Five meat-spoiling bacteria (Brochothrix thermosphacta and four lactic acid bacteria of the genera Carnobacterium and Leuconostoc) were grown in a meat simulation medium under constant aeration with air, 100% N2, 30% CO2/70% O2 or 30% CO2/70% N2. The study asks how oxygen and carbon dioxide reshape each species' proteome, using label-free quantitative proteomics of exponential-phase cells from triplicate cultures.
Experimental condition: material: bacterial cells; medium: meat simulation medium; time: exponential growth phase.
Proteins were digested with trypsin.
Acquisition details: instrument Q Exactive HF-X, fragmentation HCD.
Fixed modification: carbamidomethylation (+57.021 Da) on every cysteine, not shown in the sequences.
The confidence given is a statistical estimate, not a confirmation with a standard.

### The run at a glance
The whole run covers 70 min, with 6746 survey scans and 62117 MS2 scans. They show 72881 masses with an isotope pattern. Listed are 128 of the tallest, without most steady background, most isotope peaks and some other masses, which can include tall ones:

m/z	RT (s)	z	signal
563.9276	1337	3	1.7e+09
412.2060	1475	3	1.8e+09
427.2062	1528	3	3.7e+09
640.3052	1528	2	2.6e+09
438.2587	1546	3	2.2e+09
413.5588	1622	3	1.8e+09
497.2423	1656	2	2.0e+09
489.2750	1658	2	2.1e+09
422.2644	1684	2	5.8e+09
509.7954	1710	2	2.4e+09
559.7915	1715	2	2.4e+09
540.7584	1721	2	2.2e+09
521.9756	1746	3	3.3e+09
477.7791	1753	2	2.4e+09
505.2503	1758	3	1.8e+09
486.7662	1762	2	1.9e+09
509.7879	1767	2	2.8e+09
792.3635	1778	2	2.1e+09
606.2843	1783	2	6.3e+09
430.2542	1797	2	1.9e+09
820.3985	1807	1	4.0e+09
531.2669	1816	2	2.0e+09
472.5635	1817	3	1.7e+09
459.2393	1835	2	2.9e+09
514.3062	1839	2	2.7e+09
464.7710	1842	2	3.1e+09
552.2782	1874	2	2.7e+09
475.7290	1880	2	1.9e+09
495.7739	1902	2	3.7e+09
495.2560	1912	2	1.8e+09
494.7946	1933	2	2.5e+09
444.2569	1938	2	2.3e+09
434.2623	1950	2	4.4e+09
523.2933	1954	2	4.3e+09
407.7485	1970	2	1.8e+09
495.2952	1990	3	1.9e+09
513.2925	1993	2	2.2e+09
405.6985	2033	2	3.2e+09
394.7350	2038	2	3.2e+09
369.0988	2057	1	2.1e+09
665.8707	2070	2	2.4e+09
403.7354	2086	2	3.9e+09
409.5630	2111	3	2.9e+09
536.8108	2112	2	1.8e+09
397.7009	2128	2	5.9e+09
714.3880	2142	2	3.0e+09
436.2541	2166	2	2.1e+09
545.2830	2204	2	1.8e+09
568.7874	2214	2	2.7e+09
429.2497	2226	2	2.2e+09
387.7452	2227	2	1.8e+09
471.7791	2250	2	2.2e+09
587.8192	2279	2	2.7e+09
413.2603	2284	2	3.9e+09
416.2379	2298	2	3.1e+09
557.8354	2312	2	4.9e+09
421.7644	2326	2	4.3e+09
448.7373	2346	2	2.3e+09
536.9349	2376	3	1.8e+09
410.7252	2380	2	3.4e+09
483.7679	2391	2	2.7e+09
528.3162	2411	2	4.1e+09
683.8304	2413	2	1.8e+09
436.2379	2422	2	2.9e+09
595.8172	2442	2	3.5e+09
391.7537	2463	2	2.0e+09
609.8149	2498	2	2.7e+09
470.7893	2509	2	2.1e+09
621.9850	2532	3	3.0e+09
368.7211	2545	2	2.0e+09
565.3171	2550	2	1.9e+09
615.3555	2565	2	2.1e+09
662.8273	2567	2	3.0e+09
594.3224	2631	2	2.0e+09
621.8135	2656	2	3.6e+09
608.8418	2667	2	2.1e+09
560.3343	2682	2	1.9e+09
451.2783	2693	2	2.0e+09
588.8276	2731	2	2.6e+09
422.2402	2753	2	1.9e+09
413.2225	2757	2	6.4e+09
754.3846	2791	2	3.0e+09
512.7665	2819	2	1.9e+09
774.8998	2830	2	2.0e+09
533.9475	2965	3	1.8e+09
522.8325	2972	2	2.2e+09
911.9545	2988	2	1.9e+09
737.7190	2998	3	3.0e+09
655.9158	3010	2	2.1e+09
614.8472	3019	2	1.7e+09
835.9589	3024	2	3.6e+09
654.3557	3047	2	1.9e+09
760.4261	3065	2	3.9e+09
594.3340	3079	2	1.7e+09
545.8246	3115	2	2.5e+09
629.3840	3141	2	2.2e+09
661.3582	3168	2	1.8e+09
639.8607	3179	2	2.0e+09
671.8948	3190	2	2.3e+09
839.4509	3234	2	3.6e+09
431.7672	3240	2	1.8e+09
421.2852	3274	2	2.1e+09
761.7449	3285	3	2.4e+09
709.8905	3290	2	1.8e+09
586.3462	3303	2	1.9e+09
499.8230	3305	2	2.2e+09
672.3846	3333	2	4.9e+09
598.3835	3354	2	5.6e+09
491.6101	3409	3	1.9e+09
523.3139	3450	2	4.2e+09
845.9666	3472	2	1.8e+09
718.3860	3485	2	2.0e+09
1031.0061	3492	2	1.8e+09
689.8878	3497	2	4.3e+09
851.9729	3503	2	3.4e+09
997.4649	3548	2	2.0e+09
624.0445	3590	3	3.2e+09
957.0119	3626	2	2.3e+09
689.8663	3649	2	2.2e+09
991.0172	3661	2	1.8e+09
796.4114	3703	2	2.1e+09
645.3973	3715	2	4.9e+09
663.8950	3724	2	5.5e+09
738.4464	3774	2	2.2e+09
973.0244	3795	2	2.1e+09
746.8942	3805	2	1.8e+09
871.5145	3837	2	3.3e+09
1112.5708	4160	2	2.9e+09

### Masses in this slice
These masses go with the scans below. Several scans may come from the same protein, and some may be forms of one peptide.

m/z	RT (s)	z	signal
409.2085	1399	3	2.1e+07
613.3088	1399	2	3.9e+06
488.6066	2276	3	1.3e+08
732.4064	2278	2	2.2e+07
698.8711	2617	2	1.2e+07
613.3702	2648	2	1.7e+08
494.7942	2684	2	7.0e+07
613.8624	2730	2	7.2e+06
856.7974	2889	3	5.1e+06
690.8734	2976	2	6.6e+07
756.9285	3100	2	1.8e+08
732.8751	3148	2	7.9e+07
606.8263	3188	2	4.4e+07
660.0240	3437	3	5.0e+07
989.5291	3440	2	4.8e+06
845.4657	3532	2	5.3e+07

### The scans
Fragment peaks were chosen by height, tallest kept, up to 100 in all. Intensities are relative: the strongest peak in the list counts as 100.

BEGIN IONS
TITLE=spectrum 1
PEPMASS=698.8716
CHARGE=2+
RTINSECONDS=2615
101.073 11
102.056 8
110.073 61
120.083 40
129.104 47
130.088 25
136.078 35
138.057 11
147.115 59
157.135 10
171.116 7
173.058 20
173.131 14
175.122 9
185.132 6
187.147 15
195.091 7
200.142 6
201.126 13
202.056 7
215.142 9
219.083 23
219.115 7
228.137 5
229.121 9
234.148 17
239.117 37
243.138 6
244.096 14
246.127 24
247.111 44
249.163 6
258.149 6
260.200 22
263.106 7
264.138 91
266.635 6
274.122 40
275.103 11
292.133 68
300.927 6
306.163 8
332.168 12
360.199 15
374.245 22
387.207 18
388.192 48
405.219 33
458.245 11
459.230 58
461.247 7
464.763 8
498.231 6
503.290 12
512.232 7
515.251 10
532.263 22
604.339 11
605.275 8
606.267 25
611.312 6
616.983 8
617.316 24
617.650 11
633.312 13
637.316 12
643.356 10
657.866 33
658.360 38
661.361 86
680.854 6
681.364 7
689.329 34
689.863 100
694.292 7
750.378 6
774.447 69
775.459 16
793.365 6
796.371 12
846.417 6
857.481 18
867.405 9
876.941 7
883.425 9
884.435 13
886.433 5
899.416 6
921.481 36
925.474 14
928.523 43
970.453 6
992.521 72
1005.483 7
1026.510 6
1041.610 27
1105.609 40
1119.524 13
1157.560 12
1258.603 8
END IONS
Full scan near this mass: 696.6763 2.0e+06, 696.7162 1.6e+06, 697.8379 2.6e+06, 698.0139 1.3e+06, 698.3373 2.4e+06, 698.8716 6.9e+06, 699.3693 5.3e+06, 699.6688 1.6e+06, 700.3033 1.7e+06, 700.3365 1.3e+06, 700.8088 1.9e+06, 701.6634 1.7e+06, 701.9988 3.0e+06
Explained peaks: 689.86 -> precursor-H2O^2; 264.14 -> a(2); 661.36 -> y(6); 992.52 -> y(9); 774.45 -> y(7); 292.13 -> b(2); 147.12 -> y(1); 459.23 -> b(4)-NH3; 388.19 -> b(3)-NH3; 129.10 -> y(1)-H2O; 928.52 -> y(9)-CH4SO; 1105.61 -> y(10); 274.12 -> b(2)-H2O; 921.48 -> y(8); 136.08 -> imm Y; 405.22 -> b(3); 1041.61 -> y(10)-CH4SO; 606.27 -> b(5)-NH3; 130.09 -> y(1)-NH3; 219.08 -> internal AM(+15.99); 374.25 -> y(3); 260.20 -> y(2); 857.48 -> y(8)-CH4SO; 387.21 -> b(3)-H2O; 244.10 -> internal EN; 1119.52 -> b(10)-H2O; 503.29 -> y(4); 332.17 -> internal IAM(+15.99); 275.10 -> b(2)-NH3; 101.07 -> a(1); 458.25 -> b(4)-H2O; 604.34 -> y(5); 643.36 -> y(6)-H2O; 157.14 -> internal IA-CO; 102.06 -> imm E; 1005.48 -> b(9)-H2O; 461.25 -> y(8)^2; 171.12 -> internal LG; 185.13 -> internal IA; 200.14 -> internal NI-CO; 228.14 -> internal NI
Interpretation: QYIAM(+15.99)LGTENIK
Confidence: very strong
Source protein: ATP-dependent protease ATPase subunit HslU (hslU, A0AAW8RD43)

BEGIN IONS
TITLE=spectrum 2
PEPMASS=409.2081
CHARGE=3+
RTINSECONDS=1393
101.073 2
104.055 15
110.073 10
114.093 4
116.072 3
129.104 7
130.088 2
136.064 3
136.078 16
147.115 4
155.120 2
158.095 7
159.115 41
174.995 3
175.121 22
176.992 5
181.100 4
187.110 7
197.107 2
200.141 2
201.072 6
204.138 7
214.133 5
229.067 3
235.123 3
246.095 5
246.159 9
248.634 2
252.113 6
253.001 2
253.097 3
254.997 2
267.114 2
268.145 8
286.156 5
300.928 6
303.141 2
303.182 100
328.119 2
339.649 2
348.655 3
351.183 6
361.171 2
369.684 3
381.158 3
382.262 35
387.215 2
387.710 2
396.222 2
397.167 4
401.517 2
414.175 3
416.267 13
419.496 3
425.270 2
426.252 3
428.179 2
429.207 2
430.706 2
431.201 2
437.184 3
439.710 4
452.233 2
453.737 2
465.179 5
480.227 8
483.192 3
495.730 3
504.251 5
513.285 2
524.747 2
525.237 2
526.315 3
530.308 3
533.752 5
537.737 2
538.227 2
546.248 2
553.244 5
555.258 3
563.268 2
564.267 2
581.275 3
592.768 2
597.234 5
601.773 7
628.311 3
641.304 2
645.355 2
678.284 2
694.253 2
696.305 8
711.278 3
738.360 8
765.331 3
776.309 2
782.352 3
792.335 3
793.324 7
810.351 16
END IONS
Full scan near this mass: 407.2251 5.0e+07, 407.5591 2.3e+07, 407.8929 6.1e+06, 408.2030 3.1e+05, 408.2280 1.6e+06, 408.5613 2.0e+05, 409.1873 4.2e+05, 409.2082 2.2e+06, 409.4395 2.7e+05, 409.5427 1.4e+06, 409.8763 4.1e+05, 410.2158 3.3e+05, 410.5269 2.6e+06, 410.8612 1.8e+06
Explained peaks: 303.18 -> y(3); 175.12 -> y(1); 810.35 -> b(7); 416.27 -> y(4); 110.07 -> imm H; 246.16 -> y(2); 696.31 -> b(6); 480.23 -> b(4); 793.32 -> b(7)-NH3; 158.10 -> y(1)-NH3; 252.11 -> internal NH; 351.18 -> b(3); 286.16 -> y(3)-NH3; 397.17 -> b(7)-NH3^2; 530.31 -> y(5); 792.34 -> b(7)-H2O; 782.35 -> a(7); 555.26 -> y(10)-NH3^2; 381.16 -> internal NHE; 348.66 -> b(6)^2; 581.28 -> b(5); 483.19 -> internal HETD; 628.31 -> y(6)-NH3; 267.11 -> internal HE; 513.29 -> y(5)-NH3; 452.23 -> a(4); 339.65 -> b(6)-H2O^2; 563.27 -> b(5)-H2O
Interpretation: VNHETDNIGAR
Confidence: very strong
Source protein: ATP-dependent protease ATPase subunit HslU (hslU, A0AAW8RD43)

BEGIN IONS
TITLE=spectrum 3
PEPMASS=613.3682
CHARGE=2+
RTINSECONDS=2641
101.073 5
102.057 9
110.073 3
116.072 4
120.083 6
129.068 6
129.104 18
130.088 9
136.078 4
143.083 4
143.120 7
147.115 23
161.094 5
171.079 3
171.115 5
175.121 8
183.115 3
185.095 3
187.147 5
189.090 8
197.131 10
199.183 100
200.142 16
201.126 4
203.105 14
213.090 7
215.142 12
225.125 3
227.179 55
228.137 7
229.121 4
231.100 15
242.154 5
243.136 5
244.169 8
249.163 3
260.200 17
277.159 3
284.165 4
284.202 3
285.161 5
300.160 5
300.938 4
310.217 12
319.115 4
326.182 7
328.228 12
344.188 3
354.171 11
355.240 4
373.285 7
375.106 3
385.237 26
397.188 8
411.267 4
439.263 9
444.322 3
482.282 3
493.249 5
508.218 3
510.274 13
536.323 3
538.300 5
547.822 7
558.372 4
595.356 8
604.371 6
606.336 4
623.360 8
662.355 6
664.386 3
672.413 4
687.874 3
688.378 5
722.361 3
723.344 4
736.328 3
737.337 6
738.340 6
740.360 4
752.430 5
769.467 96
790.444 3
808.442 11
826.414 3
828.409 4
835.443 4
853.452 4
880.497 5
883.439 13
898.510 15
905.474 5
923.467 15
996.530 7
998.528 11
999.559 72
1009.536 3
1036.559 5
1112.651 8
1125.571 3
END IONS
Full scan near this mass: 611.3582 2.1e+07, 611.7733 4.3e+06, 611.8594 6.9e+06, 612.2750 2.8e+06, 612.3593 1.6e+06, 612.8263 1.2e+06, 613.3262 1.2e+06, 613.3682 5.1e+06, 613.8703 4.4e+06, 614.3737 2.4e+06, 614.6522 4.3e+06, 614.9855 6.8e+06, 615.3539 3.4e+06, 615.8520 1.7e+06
Explained peaks: 199.18 -> a(2); 769.47 -> y(7); 999.56 -> y(9); 227.18 -> b(2); 385.24 -> y(7)^2; 147.12 -> y(1); 129.10 -> y(1)-H2O; 260.20 -> y(2); 231.10 -> internal TE; 898.51 -> y(8); 203.11 -> internal TE-CO; 510.27 -> internal PNNAL; 215.14 -> internal LT; 310.22 -> b(3)-H2O; 328.23 -> b(3); 197.13 -> internal LT-H2O; 439.26 -> b(4)-H2O; 130.09 -> y(1)-NH3; 102.06 -> imm E; 397.19 -> internal PNNA; 1112.65 -> y(10); 623.36 -> internal PNNALI; 547.82 -> y(10)-H2O^2; 213.09 -> internal TE-H2O; 373.29 -> y(3); 187.15 -> internal LT-CO; 880.50 -> y(8)-H2O; 672.41 -> y(6); 558.37 -> y(5); 835.44 -> b(8)-H2O; 853.45 -> b(8); 444.32 -> y(4); 344.19 -> internal LTE
Interpretation: ILTEPNNALIK
Confidence: very strong
Source protein: ATP-dependent protease ATPase subunit HslU (hslU, A0AAW8RD43)
Probable co-eluting peptide: STLDGSQTFLR/2 at m/z 612.82, with 175.12 -> y(1); 189.09 -> b(2); 536.32 -> y(4); 664.39 -> y(5); 808.44 -> y(7); 923.47 -> y(8); 1036.56 -> y(9)

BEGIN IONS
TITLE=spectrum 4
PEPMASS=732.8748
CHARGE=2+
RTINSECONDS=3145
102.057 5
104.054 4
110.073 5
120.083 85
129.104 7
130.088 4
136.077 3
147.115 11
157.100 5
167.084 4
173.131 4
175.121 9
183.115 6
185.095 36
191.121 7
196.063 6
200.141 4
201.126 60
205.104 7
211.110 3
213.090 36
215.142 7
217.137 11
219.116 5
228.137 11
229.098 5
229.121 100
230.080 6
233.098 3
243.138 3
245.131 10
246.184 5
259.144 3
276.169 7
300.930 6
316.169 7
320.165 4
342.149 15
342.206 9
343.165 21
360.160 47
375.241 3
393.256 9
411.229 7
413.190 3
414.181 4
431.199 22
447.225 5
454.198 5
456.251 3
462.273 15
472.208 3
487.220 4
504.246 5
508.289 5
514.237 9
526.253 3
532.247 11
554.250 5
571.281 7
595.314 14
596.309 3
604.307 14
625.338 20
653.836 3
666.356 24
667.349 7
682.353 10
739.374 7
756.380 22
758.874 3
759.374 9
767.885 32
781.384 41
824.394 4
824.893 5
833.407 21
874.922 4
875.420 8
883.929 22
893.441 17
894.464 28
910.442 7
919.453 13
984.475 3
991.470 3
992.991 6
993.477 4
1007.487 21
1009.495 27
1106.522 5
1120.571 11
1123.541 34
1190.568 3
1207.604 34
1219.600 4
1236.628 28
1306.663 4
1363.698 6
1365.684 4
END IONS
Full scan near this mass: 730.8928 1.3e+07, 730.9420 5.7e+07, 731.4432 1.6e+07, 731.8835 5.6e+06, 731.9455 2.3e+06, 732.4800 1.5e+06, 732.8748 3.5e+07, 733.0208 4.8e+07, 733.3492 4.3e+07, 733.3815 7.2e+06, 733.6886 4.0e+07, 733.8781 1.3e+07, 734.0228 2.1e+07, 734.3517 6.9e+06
Explained peaks: 229.12 -> b(2); 120.08 -> imm F; 201.13 -> a(2); 781.38 -> y(7); 1123.54 -> y(10); 1236.63 -> y(11); 894.46 -> y(8); 1009.50 -> y(9); 666.36 -> y(6); 343.17 -> internal LND; 595.31 -> y(5); 147.12 -> y(1); 228.14 -> internal LN; 393.26 -> y(3); 342.21 -> b(3); 129.10 -> y(1)-H2O; 571.28 -> b(5); 215.14 -> internal EL-CO; 230.08 -> internal ND; 554.25 -> b(5)-NH3; 246.18 -> y(2); 102.06 -> imm E; 508.29 -> y(4); 1106.52 -> y(10)-NH3; 1365.68 -> y(12); 130.09 -> y(1)-NH3; 1219.60 -> y(11)-NH3; 200.14 -> internal LN-CO; 211.11 -> b(2)-H2O; 472.21 -> internal ELND; 456.25 -> b(4); 243.14 -> internal EL; 375.24 -> y(3)-H2O
Interpretation: VELNDLDASDFVK
Confidence: very strong
Source protein: ATP-dependent protease ATPase subunit HslU (hslU, A0AAW8RD43)

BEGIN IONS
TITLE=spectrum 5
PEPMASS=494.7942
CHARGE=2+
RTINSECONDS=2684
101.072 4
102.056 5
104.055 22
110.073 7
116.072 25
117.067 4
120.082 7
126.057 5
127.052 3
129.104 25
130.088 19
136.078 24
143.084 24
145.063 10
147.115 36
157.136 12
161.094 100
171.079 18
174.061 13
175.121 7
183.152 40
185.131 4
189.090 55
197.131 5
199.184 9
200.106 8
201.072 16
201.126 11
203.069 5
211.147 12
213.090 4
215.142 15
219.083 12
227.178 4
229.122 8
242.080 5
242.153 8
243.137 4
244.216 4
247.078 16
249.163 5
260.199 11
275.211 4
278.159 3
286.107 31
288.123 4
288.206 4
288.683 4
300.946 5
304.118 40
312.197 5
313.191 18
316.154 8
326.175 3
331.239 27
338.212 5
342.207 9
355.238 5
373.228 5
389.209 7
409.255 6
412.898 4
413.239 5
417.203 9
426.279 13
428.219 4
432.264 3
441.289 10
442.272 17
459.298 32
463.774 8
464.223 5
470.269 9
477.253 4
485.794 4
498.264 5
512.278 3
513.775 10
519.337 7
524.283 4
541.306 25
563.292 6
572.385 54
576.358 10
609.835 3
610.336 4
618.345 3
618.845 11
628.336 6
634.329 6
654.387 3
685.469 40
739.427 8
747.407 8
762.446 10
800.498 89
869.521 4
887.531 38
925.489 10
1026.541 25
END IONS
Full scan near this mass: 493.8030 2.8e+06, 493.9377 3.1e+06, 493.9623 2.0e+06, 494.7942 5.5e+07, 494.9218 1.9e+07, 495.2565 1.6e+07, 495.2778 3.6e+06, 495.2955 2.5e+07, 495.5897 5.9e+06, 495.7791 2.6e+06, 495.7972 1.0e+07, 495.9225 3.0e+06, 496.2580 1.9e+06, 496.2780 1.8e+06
Explained peaks: 887.53 -> y(8); 147.12 -> y(1); 331.24 -> y(3); 129.10 -> y(1)-H2O; 130.09 -> y(1)-NH3; 442.27 -> y(4)-H2O; 201.13 -> b(2); 260.20 -> y(2); 102.06 -> imm E; 869.52 -> y(8)-H2O; 101.07 -> imm Q; 512.28 -> b(5)-NH3
Interpretation: TVTVQEAIK
Confidence: moderate
Runners-up: TVTVEQAIK [very weak]
Two adjacent residues could be the other way round.
Source protein: ATP-dependent protease ATPase subunit HslU (hslU, A0AAW8RD43), if the peptide is right
Probable co-eluting peptide: MDPITGEYGPFKK/3 at m/z 494.92, with 247.08 -> b(2); 275.21 -> y(2); 519.34 -> y(4); 576.36 -> y(5); 739.43 -> y(6); 925.49 -> y(8); 1026.54 -> y(9)

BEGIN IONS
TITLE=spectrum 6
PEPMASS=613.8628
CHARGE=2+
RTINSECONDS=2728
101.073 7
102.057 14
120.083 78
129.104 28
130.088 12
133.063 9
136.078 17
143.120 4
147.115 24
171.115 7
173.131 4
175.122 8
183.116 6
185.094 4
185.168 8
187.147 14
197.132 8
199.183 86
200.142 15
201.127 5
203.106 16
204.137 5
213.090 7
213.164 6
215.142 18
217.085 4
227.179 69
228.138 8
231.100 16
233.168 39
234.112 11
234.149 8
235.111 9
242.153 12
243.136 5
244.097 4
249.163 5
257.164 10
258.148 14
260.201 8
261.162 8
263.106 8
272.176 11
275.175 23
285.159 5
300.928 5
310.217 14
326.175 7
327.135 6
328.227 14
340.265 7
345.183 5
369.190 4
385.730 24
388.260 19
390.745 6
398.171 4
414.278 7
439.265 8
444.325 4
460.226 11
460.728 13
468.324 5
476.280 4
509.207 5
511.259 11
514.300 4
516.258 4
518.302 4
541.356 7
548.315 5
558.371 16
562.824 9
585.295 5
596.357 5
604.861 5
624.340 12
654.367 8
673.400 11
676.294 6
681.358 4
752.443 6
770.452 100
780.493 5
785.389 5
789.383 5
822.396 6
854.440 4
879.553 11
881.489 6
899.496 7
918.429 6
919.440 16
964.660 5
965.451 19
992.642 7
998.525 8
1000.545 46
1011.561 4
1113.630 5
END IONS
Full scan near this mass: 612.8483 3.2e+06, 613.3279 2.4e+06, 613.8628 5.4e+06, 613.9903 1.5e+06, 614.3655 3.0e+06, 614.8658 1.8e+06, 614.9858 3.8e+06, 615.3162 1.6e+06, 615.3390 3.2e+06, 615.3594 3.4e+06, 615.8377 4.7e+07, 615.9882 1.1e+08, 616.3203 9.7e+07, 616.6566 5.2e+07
Relative to scan 3, this peptide measures about 0.99 Da heavier. Shared peaks include that scan's b(2), b(3), y(1), y(2), y(4) and y(5). Shifted by that mass, divided by the ion's charge: that scan's b(8) to 854.44, y(6) to 673.40, y(7) to 770.45, y(7)^2 to 385.73, y(8) to 899.50.
Explained peaks: 770.45 -> y(7); 199.18 -> a(2); 227.18 -> b(2); 1000.55 -> y(9); 129.10 -> y(1)-H2O; 385.73 -> y(7)^2; 147.12 -> y(1); 558.37 -> y(5); 310.22 -> b(3)-H2O; 328.23 -> b(3); 102.06 -> imm E; 130.09 -> y(1)-NH3; 624.34 -> internal PN(+0.98)NALI; 511.26 -> internal PN(+0.98)NAL; 673.40 -> y(6); 439.27 -> b(4)-H2O; 260.20 -> y(2); 899.50 -> y(8); 881.49 -> y(8)-H2O; 327.14 -> internal PN(+0.98)N; 548.32 -> y(10)-H2O^2; 604.86 -> precursor-H2O^2; 1113.63 -> y(10); 854.44 -> b(8); 444.33 -> y(4); 398.17 -> internal PN(+0.98)NA
Interpretation: ILTEPN(+0.98)NALIK
Confidence: strong
Source protein: ATP-dependent protease ATPase subunit HslU (hslU, A0AAW8RD43)

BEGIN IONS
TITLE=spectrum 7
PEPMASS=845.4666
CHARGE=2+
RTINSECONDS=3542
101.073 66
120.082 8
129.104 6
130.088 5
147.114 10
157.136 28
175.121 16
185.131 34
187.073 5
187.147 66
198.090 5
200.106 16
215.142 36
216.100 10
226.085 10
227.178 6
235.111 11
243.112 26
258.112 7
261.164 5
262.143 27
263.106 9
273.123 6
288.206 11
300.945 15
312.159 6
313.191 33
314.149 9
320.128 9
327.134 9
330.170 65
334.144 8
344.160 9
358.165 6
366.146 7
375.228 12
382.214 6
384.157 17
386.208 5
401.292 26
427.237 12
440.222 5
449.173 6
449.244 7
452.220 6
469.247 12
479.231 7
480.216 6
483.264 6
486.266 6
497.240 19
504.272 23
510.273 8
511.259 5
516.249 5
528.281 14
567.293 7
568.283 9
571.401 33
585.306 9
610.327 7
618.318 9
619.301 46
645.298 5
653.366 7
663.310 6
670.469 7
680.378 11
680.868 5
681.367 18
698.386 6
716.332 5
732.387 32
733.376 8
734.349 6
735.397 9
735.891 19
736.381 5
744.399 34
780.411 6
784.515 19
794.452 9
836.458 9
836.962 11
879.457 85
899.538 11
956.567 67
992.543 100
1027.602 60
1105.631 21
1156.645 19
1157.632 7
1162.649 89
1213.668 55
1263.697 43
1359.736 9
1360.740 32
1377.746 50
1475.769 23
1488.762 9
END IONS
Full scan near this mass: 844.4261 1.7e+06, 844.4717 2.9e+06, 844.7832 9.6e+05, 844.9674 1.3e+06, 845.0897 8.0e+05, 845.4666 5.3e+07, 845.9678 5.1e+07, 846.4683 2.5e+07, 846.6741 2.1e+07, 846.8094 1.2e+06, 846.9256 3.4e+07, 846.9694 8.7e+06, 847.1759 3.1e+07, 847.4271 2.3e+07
Explained peaks: 992.54 -> y(8); 1162.65 -> y(10); 879.46 -> y(7); 101.07 -> imm Q; 1377.75 -> y(12); 619.30 -> y(5); 1263.70 -> y(11); 744.40 -> y(13)-H2O^2; 185.13 -> b(2); 313.19 -> b(3); 732.39 -> y(6); 157.14 -> a(2); 262.14 -> y(2); 243.11 -> internal QN; 504.27 -> y(4); 1105.63 -> y(9); 681.37 -> b(7)-NH3; 200.11 -> internal AQ; 528.28 -> b(5); 375.23 -> y(3); 427.24 -> b(4); 680.38 -> b(7)-H2O; 836.96 -> precursor-NH3^2; 147.11 -> y(1); 216.10 -> internal NT; 1359.74 -> y(12)-H2O; 836.46 -> precursor-H2O^2; 314.15 -> internal AQN; 585.31 -> b(6); 568.28 -> b(6)-NH3; 794.45 -> b(8)-NH3; 344.16 -> internal QNT; 510.27 -> b(5)-H2O; 120.08 -> imm F; 567.29 -> b(6)-H2O; 780.41 -> y(14)-NH3^2; 358.17 -> internal IDE; 698.39 -> b(7); 486.27 -> y(4)-H2O; 129.10 -> y(1)-H2O; 227.18 -> internal II; 273.12 -> internal NTG; 130.09 -> y(1)-NH3; 511.26 -> b(5)-NH3; 198.09 -> internal NT-H2O; 386.21 -> internal NTGI; 680.87 -> y(12)-NH3^2; 261.16 -> internal IF
Interpretation: LAQNTGIIFIDEIDK
Confidence: very strong
Source protein: ATP-dependent protease ATPase subunit HslU (hslU, A0AAW8RD43)

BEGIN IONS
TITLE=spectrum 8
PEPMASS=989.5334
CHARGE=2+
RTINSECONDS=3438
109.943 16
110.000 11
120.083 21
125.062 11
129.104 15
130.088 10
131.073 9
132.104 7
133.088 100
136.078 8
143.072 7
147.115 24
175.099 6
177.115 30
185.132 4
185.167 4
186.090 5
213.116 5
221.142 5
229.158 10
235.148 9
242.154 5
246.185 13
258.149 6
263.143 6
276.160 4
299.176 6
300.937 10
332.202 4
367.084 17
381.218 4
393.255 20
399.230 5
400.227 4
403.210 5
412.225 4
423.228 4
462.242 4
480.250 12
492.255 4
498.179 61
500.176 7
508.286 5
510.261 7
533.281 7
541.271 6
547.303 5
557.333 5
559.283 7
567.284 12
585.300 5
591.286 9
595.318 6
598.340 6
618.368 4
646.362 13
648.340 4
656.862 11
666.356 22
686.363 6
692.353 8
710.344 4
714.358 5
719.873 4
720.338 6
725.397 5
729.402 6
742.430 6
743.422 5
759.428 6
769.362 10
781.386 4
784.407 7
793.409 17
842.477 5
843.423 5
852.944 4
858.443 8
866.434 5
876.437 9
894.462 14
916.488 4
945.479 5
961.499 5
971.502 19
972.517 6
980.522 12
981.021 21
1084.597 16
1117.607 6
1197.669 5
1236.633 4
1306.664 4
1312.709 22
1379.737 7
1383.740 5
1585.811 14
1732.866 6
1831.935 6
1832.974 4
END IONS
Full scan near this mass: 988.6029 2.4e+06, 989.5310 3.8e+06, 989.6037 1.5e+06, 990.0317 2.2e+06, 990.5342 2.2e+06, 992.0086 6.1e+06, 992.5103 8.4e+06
Against scan 4, the neutral mass is about 513.32 Da heavier. Recurring here: that scan's y(2), y(3), y(4), y(5), y(6), y(7), y(8) and y(11). Moved by the same mass: scan 4's b(2) to 742.43 (b(6) here), b(5) to 1084.60 (b(9) here).
Explained peaks: 147.12 -> y(1); 666.36 -> y(6); 1312.71 -> b(11); 120.08 -> imm F; 981.02 -> precursor-NH3^2; 393.26 -> y(3); 793.41 -> b(14)^2; 1084.60 -> b(9); 129.10 -> y(1)-H2O; 1585.81 -> b(14); 894.46 -> y(8); 246.19 -> y(2); 980.52 -> precursor-H2O^2; 656.86 -> b(11)^2; 229.16 -> y(2)-NH3; 130.09 -> y(1)-NH3; 858.44 -> b(15)-NH3^2; 784.41 -> b(14)-H2O^2; 742.43 -> b(6); 595.32 -> y(5); 1732.87 -> b(15); 1831.94 -> b(16); 1383.74 -> b(12); 508.29 -> y(4); 1197.67 -> b(10); 725.40 -> b(6)-NH3; 648.34 -> y(6)-H2O; 916.49 -> b(16)^2; 1236.63 -> y(11); 781.39 -> y(7)
Interpretation: FPIRVELNDLDASDFVK
Confidence: very strong
Source protein: ATP-dependent protease ATPase subunit HslU (hslU, A0AAW8RD43)

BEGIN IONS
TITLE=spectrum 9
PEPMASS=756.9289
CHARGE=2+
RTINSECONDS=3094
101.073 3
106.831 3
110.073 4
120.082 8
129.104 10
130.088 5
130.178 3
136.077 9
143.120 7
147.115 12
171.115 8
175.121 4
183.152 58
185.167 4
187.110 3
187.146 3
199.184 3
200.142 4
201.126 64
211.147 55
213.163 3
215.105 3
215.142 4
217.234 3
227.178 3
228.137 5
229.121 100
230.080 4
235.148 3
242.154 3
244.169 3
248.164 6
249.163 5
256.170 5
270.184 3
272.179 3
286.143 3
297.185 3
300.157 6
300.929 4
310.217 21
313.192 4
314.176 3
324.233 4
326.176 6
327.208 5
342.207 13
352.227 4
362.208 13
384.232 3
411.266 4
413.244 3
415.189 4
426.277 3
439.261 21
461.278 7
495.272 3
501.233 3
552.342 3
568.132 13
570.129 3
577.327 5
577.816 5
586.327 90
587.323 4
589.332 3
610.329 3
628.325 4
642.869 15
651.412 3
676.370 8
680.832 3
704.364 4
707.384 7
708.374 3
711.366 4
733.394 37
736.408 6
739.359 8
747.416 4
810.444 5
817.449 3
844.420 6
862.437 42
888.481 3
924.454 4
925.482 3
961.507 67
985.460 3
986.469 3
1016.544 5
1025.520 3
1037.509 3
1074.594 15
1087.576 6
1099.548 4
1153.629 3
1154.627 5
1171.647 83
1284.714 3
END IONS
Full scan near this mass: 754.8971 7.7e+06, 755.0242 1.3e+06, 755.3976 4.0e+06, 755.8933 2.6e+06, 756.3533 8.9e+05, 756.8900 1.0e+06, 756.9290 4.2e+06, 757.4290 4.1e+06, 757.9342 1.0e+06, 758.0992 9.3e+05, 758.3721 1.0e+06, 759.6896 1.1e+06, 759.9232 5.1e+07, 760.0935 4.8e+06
Explained peaks: 229.12 -> b(2); 586.33 -> y(11)^2; 1171.65 -> y(11); 961.51 -> y(9); 201.13 -> a(2); 183.15 -> internal LP-CO; 211.15 -> internal LP; 862.44 -> y(8); 733.39 -> y(7); 310.22 -> internal PIV; 439.26 -> b(4); 642.87 -> y(12)^2; 1074.59 -> y(10); 342.21 -> b(3); 362.21 -> y(3); 147.12 -> y(1); 129.10 -> y(1)-H2O; 676.37 -> y(6); 461.28 -> y(4); 844.42 -> y(8)-H2O; 248.16 -> y(2); 577.82 -> y(11)-NH3^2; 577.33 -> y(11)-H2O^2; 228.14 -> internal QV; 1154.63 -> y(11)-NH3; 130.09 -> y(1)-NH3; 185.17 -> internal IV-CO; 411.27 -> a(4); 324.23 -> internal ILP; 200.14 -> internal QV-CO; 1153.63 -> y(11)-H2O; 199.18 -> internal IL-CO; 552.34 -> b(5); 589.33 -> y(5); 213.16 -> internal IV; 651.41 -> b(6); 227.18 -> internal IL; 286.14 -> internal VEG; 101.07 -> imm Q
Interpretation: DILPIVEGSQVNTK
Confidence: very strong
Source protein: ATP-dependent protease ATPase subunit HslU (hslU, A0AAW8RD43)

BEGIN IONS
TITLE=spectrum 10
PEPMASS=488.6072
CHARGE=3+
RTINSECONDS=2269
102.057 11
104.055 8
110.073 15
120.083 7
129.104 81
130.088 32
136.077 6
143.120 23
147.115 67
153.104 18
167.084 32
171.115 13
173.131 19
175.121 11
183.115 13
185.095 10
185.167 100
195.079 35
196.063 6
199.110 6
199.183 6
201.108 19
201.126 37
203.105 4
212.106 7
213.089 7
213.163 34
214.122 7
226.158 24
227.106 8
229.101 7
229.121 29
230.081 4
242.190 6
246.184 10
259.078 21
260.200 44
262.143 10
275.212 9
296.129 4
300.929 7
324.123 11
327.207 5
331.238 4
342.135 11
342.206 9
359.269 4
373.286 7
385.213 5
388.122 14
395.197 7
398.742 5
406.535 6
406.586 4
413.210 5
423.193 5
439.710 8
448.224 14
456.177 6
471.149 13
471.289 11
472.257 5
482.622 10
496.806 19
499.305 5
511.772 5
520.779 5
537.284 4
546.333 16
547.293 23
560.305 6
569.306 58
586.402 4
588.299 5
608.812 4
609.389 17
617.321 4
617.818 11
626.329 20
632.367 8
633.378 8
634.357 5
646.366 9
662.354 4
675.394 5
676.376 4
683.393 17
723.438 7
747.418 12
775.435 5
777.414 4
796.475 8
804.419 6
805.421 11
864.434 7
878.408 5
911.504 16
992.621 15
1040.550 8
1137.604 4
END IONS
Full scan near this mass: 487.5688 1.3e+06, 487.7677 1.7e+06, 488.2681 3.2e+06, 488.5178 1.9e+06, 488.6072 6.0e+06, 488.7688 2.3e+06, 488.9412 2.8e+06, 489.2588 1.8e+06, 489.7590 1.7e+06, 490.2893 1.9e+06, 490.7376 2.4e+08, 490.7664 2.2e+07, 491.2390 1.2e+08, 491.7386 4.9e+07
Explained peaks: 185.17 -> a(2); 129.10 -> y(1)-H2O; 147.12 -> y(1); 569.31 -> y(10)^2; 260.20 -> y(2); 213.16 -> b(2); 130.09 -> y(1)-NH3; 626.33 -> y(11)^2; 683.39 -> y(6); 546.33 -> y(5); 911.50 -> y(8); 110.07 -> imm H; 342.14 -> internal PED; 102.06 -> imm E; 617.82 -> y(11)-NH3^2; 324.12 -> internal PED-H2O; 1040.55 -> y(9); 796.48 -> y(7); 456.18 -> internal NPED; 560.31 -> y(10)-H2O^2; 242.19 -> y(2)-H2O; 398.74 -> y(7)^2; 520.78 -> y(9)^2; 511.77 -> y(9)-H2O^2; 327.21 -> b(3); 617.32 -> y(11)-H2O^2; 331.24 -> y(3); 1137.60 -> y(10)
Interpretation: LVNPEDIHSQAIK
Confidence: very strong
Source protein: ATP-dependent protease ATPase subunit HslU (hslU, A0AAW8RD43)

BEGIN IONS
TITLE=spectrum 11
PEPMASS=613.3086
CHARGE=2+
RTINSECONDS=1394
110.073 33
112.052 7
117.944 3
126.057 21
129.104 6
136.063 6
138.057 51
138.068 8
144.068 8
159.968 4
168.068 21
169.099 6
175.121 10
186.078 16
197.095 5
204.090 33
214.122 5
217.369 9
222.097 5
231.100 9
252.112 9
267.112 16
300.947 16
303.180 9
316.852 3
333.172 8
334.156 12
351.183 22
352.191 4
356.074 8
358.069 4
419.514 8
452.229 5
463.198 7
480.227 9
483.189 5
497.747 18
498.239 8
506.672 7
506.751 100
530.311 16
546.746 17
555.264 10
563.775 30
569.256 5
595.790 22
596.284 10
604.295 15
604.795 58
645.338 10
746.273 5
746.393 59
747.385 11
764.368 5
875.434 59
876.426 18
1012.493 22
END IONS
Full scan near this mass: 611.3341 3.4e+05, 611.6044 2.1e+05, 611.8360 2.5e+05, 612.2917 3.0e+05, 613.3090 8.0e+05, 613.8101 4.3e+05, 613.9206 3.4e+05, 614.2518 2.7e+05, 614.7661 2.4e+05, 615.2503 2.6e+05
The same neutral mass as scan 2, at another charge and at about the same time. Shared peaks include scan 2's b(3), b(4), y(1), y(3) and y(5).
Explained peaks: 506.75 -> y(9)^2; 746.39 -> y(7); 875.43 -> y(8); 604.80 -> precursor-NH3^2; 110.07 -> imm H; 563.78 -> y(10)^2; 351.18 -> b(3); 1012.49 -> y(9); 497.75 -> y(9)-H2O^2; 530.31 -> y(5); 267.11 -> internal HE; 604.30 -> precursor-H2O^2; 334.16 -> b(3)-NH3; 555.26 -> y(10)-NH3^2; 645.34 -> y(6); 175.12 -> y(1); 252.11 -> internal NH; 480.23 -> b(4); 231.10 -> internal ET; 303.18 -> y(3); 498.24 -> y(9)-NH3^2; 333.17 -> b(3)-H2O; 463.20 -> b(4)-NH3; 483.19 -> internal HETD; 452.23 -> a(4); 214.12 -> b(2); 197.10 -> b(2)-NH3
Interpretation: VNHETDNIGAR
Confidence: very strong
Source protein: ATP-dependent protease ATPase subunit HslU (hslU, A0AAW8RD43)

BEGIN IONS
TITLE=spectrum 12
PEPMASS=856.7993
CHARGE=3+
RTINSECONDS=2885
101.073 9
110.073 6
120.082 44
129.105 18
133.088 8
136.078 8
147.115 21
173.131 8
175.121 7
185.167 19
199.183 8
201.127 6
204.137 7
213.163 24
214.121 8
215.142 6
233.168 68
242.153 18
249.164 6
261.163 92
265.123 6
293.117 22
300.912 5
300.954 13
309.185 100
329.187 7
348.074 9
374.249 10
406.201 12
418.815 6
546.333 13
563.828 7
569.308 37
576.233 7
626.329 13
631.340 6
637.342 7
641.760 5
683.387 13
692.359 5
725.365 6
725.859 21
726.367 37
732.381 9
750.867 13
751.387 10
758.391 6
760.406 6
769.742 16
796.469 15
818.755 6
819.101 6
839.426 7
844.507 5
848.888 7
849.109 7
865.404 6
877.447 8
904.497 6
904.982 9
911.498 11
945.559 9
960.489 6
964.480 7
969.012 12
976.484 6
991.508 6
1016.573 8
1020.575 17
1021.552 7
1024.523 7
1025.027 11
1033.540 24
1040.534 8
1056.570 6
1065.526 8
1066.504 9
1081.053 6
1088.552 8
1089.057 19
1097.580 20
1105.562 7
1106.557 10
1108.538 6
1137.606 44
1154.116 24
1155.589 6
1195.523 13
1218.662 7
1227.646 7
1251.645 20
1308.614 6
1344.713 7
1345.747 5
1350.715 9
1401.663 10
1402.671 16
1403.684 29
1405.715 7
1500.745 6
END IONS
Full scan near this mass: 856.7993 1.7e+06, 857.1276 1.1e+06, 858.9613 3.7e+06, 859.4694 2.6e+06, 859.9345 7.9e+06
Explained peaks: 261.16 -> b(2); 233.17 -> a(2); 120.08 -> imm F; 1137.61 -> y(10); 569.31 -> y(10)^2; 1033.54 -> y(18)^2; 1154.12 -> y(20)^2; 213.16 -> internal LV; 147.12 -> y(1); 1251.65 -> y(11); 1097.58 -> y(19)^2; 1089.06 -> y(19)-NH3^2; 185.17 -> internal LV-CO; 129.11 -> y(1)-H2O; 242.15 -> internal IQ; 769.74 -> y(20)^3; 796.47 -> y(7); 683.39 -> y(6); 626.33 -> y(11)^2; 546.33 -> y(5); 969.01 -> y(17)^2; 911.50 -> y(8); 1025.03 -> y(18)-NH3^2; 374.25 -> b(3); 101.07 -> imm Q; 1350.72 -> y(12); 1088.55 -> y(19)-H2O^2; 877.45 -> b(15)-H2O^2; 214.12 -> internal VN; 1040.53 -> y(9); 1227.65 -> y(21)^2; 1024.52 -> y(18)-H2O^2; 1218.66 -> y(21)-H2O^2; 960.49 -> y(17)-NH3^2; 110.07 -> imm H; 904.50 -> y(16)^2; 760.41 -> b(6); 976.48 -> b(8)
Interpretation: IFIQEESEKLVNPEDIHSQAIK picked at isotope +1
Confidence: very strong
Source protein: ATP-dependent protease ATPase subunit HslU (hslU, A0AAW8RD43)

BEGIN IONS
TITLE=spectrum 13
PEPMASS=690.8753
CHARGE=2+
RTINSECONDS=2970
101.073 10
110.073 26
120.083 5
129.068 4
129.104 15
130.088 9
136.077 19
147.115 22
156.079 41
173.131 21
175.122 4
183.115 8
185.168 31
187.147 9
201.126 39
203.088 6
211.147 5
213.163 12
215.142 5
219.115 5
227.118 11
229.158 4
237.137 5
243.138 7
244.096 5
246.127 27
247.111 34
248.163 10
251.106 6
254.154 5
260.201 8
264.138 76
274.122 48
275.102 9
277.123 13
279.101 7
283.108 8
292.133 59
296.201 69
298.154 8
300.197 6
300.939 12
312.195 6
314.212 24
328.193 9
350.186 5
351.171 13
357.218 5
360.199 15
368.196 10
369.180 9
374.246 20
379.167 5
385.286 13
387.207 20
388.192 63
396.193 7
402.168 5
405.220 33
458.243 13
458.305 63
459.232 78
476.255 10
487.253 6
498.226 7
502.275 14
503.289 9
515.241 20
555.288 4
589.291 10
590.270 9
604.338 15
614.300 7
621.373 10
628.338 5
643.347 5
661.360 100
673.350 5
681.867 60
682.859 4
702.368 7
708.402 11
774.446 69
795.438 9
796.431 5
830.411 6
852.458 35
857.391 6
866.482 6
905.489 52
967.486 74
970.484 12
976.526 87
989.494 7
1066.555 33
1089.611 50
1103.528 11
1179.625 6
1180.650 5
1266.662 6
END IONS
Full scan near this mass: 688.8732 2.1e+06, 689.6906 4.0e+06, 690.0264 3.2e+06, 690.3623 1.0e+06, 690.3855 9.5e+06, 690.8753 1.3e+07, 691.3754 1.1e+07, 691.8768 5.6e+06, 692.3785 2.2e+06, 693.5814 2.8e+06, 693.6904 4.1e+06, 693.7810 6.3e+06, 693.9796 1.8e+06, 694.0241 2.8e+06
Against scan 1, the neutral mass is about 15.99 Da lighter. The peaks in common include that scan's b(3), y(1), y(2), y(3), y(4), y(5), y(6) and y(7). Shifted by that mass: that scan's y(8) to 905.49, y(9) to 976.53, y(10) to 1089.61.
Explained peaks: 661.36 -> y(6); 976.53 -> y(9); 459.23 -> b(4)-NH3; 264.14 -> a(2); 774.45 -> y(7); 388.19 -> b(3)-NH3; 681.87 -> precursor-H2O^2; 292.13 -> b(2); 905.49 -> y(8); 1089.61 -> y(10); 274.12 -> b(2)-H2O; 405.22 -> b(3); 147.12 -> y(1); 374.25 -> y(3); 387.21 -> b(3)-H2O; 136.08 -> imm Y; 604.34 -> y(5); 129.10 -> y(1)-H2O; 458.24 -> b(4)-H2O; 1103.53 -> b(10)-H2O; 101.07 -> a(1); 589.29 -> b(5)-H2O; 476.26 -> b(4); 503.29 -> y(4); 590.27 -> b(5)-NH3; 130.09 -> y(1)-NH3; 260.20 -> y(2); 989.49 -> b(9)-H2O; 702.37 -> b(6)-H2O; 203.09 -> internal AM; 402.17 -> internal GTEN; 357.22 -> y(3)-NH3; 643.35 -> y(6)-H2O; 244.10 -> internal EN
Interpretation: QYIAMLGTENIK
Confidence: very strong
Source protein: ATP-dependent protease ATPase subunit HslU (hslU, A0AAW8RD43)
Probable co-eluting peptide: LSLVDGSSYPLTK/2 at m/z 690.38, with 201.13 -> b(2); 248.16 -> y(2); 314.21 -> b(3); 458.31 -> y(4); 621.37 -> y(5); 708.40 -> y(6); 795.44 -> y(7); 852.46 -> y(8); 967.49 -> y(9); 1066.56 -> y(10)

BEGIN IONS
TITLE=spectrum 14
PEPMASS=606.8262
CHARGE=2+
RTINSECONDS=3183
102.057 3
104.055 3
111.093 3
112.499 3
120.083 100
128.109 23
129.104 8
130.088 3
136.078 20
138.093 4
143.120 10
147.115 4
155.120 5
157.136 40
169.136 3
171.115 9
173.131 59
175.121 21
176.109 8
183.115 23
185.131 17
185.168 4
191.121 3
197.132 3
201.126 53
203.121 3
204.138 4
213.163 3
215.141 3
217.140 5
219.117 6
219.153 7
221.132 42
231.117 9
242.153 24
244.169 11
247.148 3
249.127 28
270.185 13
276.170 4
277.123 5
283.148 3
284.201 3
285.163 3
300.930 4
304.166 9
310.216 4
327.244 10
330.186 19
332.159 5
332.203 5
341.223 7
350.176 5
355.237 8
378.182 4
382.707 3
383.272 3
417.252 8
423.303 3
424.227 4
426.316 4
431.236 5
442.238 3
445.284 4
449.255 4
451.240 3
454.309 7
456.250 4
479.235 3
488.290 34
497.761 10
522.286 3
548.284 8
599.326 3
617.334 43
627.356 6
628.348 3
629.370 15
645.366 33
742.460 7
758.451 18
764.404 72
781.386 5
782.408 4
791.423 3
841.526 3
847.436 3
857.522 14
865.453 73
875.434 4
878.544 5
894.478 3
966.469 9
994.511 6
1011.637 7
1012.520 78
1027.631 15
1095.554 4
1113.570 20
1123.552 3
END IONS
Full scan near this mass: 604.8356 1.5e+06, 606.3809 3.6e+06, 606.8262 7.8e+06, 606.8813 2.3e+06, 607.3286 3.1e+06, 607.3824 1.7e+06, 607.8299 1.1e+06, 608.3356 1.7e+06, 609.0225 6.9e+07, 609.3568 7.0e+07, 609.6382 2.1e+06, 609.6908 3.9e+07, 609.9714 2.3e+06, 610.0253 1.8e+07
Explained peaks: 120.08 -> imm F; 1012.52 -> y(8); 865.45 -> y(7); 764.40 -> y(6); 173.13 -> a(2); 201.13 -> b(2); 617.33 -> y(5); 221.13 -> internal TF-CO; 157.14 -> internal AI-CO; 488.29 -> y(4); 249.13 -> internal TF; 183.12 -> b(2)-H2O; 175.12 -> y(1); 1113.57 -> y(9); 330.19 -> b(3)-H2O; 185.13 -> internal AI; 497.76 -> y(8)-H2O^2; 304.17 -> y(2); 231.12 -> internal TF-H2O; 417.25 -> y(3); 548.28 -> y(9)-H2O^2; 994.51 -> y(8)-H2O; 431.24 -> b(4)-H2O; 350.18 -> internal TFT; 277.12 -> internal FE; 424.23 -> y(7)-H2O^2; 1095.55 -> y(9)-H2O; 847.44 -> y(7)-H2O; 102.06 -> imm E; 382.71 -> y(6)^2; 599.33 -> y(5)-H2O
Interpretation: VTFTFEAIER
Confidence: very strong
Source protein: ATP-dependent protease ATPase subunit HslU (hslU, A0AAW8RD43)

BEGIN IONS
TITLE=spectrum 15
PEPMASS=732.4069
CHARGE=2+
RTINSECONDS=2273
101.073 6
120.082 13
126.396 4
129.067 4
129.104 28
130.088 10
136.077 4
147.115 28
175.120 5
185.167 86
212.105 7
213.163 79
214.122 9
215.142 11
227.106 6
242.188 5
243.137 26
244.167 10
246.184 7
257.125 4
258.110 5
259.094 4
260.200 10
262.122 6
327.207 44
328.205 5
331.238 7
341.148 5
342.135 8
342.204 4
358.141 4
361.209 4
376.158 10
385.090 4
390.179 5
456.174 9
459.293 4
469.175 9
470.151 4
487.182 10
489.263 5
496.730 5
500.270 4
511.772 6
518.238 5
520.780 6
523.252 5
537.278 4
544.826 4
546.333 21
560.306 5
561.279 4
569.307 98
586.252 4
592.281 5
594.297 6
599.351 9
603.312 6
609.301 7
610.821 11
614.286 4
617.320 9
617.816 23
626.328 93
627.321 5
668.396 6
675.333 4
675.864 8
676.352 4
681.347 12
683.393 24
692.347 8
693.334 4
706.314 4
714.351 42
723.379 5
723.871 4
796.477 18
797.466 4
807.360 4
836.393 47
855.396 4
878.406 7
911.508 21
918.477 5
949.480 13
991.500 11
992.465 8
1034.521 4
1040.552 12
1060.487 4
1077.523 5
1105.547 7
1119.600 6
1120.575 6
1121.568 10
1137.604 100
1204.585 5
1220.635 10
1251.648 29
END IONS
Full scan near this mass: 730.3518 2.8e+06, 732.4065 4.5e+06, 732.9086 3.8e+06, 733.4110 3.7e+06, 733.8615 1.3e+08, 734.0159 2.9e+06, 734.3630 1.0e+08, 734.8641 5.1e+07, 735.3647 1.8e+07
Same neutral mass as scan 10, in a different charge state and at about the same time. Recurring here: scan 10's y(6), y(7), y(8), y(9), y(9)^2, y(10), y(10)^2 and y(11)^2.
Explained peaks: 1137.60 -> y(10); 569.31 -> y(10)^2; 626.33 -> y(11)^2; 185.17 -> a(2); 213.16 -> b(2); 327.21 -> b(3); 1251.65 -> y(11); 147.12 -> y(1); 129.10 -> y(1)-H2O; 683.39 -> y(6); 617.82 -> y(11)-NH3^2; 911.51 -> y(8); 546.33 -> y(5); 796.48 -> y(7); 1040.55 -> y(9); 130.09 -> y(1)-NH3; 260.20 -> y(2); 214.12 -> internal VN; 617.32 -> y(11)-H2O^2; 675.86 -> y(12)^2; 342.14 -> internal PED; 212.11 -> internal NP; 331.24 -> y(3); 227.11 -> internal PE; 594.30 -> b(11)-NH3^2; 520.78 -> y(9)^2; 101.07 -> imm Q; 511.77 -> y(9)-H2O^2; 1120.58 -> y(10)-NH3; 1119.60 -> y(10)-H2O; 560.31 -> y(10)-H2O^2; 592.28 -> internal PEDIH; 242.19 -> y(2)-H2O; 341.15 -> internal NPE; 918.48 -> b(8); 342.20 -> y(6)^2
Interpretation: LVNPEDIHSQAIK
Confidence: very strong
Source protein: ATP-dependent protease ATPase subunit HslU (hslU, A0AAW8RD43)

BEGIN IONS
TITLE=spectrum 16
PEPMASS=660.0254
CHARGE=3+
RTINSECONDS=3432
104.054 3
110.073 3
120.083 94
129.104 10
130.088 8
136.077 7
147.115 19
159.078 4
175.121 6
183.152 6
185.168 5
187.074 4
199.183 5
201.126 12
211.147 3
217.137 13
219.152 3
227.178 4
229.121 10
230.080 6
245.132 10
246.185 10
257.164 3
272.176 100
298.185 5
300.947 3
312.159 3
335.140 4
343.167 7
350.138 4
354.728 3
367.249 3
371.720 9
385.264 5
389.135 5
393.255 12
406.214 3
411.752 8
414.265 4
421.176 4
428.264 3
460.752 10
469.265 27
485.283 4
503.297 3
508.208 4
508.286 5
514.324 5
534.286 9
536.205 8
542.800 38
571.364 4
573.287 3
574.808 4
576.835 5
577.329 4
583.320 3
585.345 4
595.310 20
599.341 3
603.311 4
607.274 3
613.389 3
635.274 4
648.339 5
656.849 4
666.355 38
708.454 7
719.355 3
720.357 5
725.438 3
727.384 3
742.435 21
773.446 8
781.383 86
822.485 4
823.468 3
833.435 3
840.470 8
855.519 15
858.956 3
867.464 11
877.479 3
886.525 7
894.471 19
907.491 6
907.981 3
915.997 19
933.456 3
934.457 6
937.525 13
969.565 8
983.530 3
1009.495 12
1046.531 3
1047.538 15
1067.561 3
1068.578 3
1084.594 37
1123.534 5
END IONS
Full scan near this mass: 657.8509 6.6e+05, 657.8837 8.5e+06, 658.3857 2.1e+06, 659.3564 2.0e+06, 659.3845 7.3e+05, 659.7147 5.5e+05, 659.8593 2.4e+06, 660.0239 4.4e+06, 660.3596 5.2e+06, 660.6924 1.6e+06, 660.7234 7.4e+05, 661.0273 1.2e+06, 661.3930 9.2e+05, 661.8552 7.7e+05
The same neutral mass as scan 8, in a different charge state and at about the same time. Shared peaks include scan 8's y(1), y(2), y(3), y(4), y(5), y(6), y(7) and y(8).
Explained peaks: 120.08 -> imm F; 781.38 -> y(7); 666.36 -> y(6); 542.80 -> b(9)^2; 1084.59 -> b(9); 742.44 -> b(6); 595.31 -> y(5); 894.47 -> y(8); 147.12 -> y(1); 916.00 -> y(16)^2; 855.52 -> b(7); 217.14 -> a(2); 393.26 -> y(3); 201.13 -> internal VE-CO; 1009.50 -> y(9); 867.46 -> y(15)^2; 229.12 -> internal VE; 246.19 -> y(2); 129.10 -> y(1)-H2O; 245.13 -> b(2); 534.29 -> b(9)-NH3^2; 371.72 -> b(6)^2; 130.09 -> y(1)-NH3; 969.57 -> b(8); 708.45 -> internal PIRVEL; 343.17 -> internal LND; 230.08 -> internal ND; 907.49 -> y(16)-NH3^2; 183.15 -> internal PI-CO; 1123.53 -> y(10); 648.34 -> y(6)-H2O; 514.32 -> b(4); 508.29 -> y(4); 389.14 -> internal DASD; 350.14 -> internal SDF; 159.08 -> internal AS; 187.07 -> internal DA; 485.28 -> b(8)^2; 421.18 -> internal ASDF; 428.26 -> b(7)^2; 1067.56 -> b(9)-NH3; 367.25 -> internal PIR; 211.15 -> internal PI; 727.38 -> b(13)-NH3^2; 858.96 -> y(15)-NH3^2; 599.34 -> b(10)^2; 613.39 -> b(5)
Interpretation: FPIRVELNDLDASDFVK
Confidence: very strong
Source protein: ATP-dependent protease ATPase subunit HslU (hslU, A0AAW8RD43)

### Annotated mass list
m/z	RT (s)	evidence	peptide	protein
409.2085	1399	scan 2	VNHETDNIGAR	hslU
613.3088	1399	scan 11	VNHETDNIGAR	hslU
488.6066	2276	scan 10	LVNPEDIHSQAIK	hslU
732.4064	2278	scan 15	LVNPEDIHSQAIK	hslU
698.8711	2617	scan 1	QYIAM(+15.99)LGTENIK	hslU
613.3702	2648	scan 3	ILTEPNNALIK	hslU
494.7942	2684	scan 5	TVTVQEAIK (uncertain)	hslU, if the peptide is right
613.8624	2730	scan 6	ILTEPN(+0.98)NALIK	hslU
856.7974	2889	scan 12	IFIQEESEKLVNPEDIHSQAIK picked at isotope +1	hslU
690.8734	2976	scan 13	QYIAMLGTENIK	hslU
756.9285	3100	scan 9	DILPIVEGSQVNTK	hslU
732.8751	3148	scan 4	VELNDLDASDFVK	hslU
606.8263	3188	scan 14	VTFTFEAIER	hslU
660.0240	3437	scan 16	FPIRVELNDLDASDFVK	hslU
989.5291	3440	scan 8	FPIRVELNDLDASDFVK	hslU
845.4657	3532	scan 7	LAQNTGIIFIDEIDK	hslU

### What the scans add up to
- Scans 1, 2, 3, 4, 6, 7, 8, 9, 10, 11, 12, 13, 14, 15 and 16: 10 peptides of ATP-dependent protease ATPase subunit HslU (hslU, A0AAW8RD43). These scans cover residues 254-290, 309-322, 355-404 and 412-422 of its 472 residues. Scan 5 may belong here too.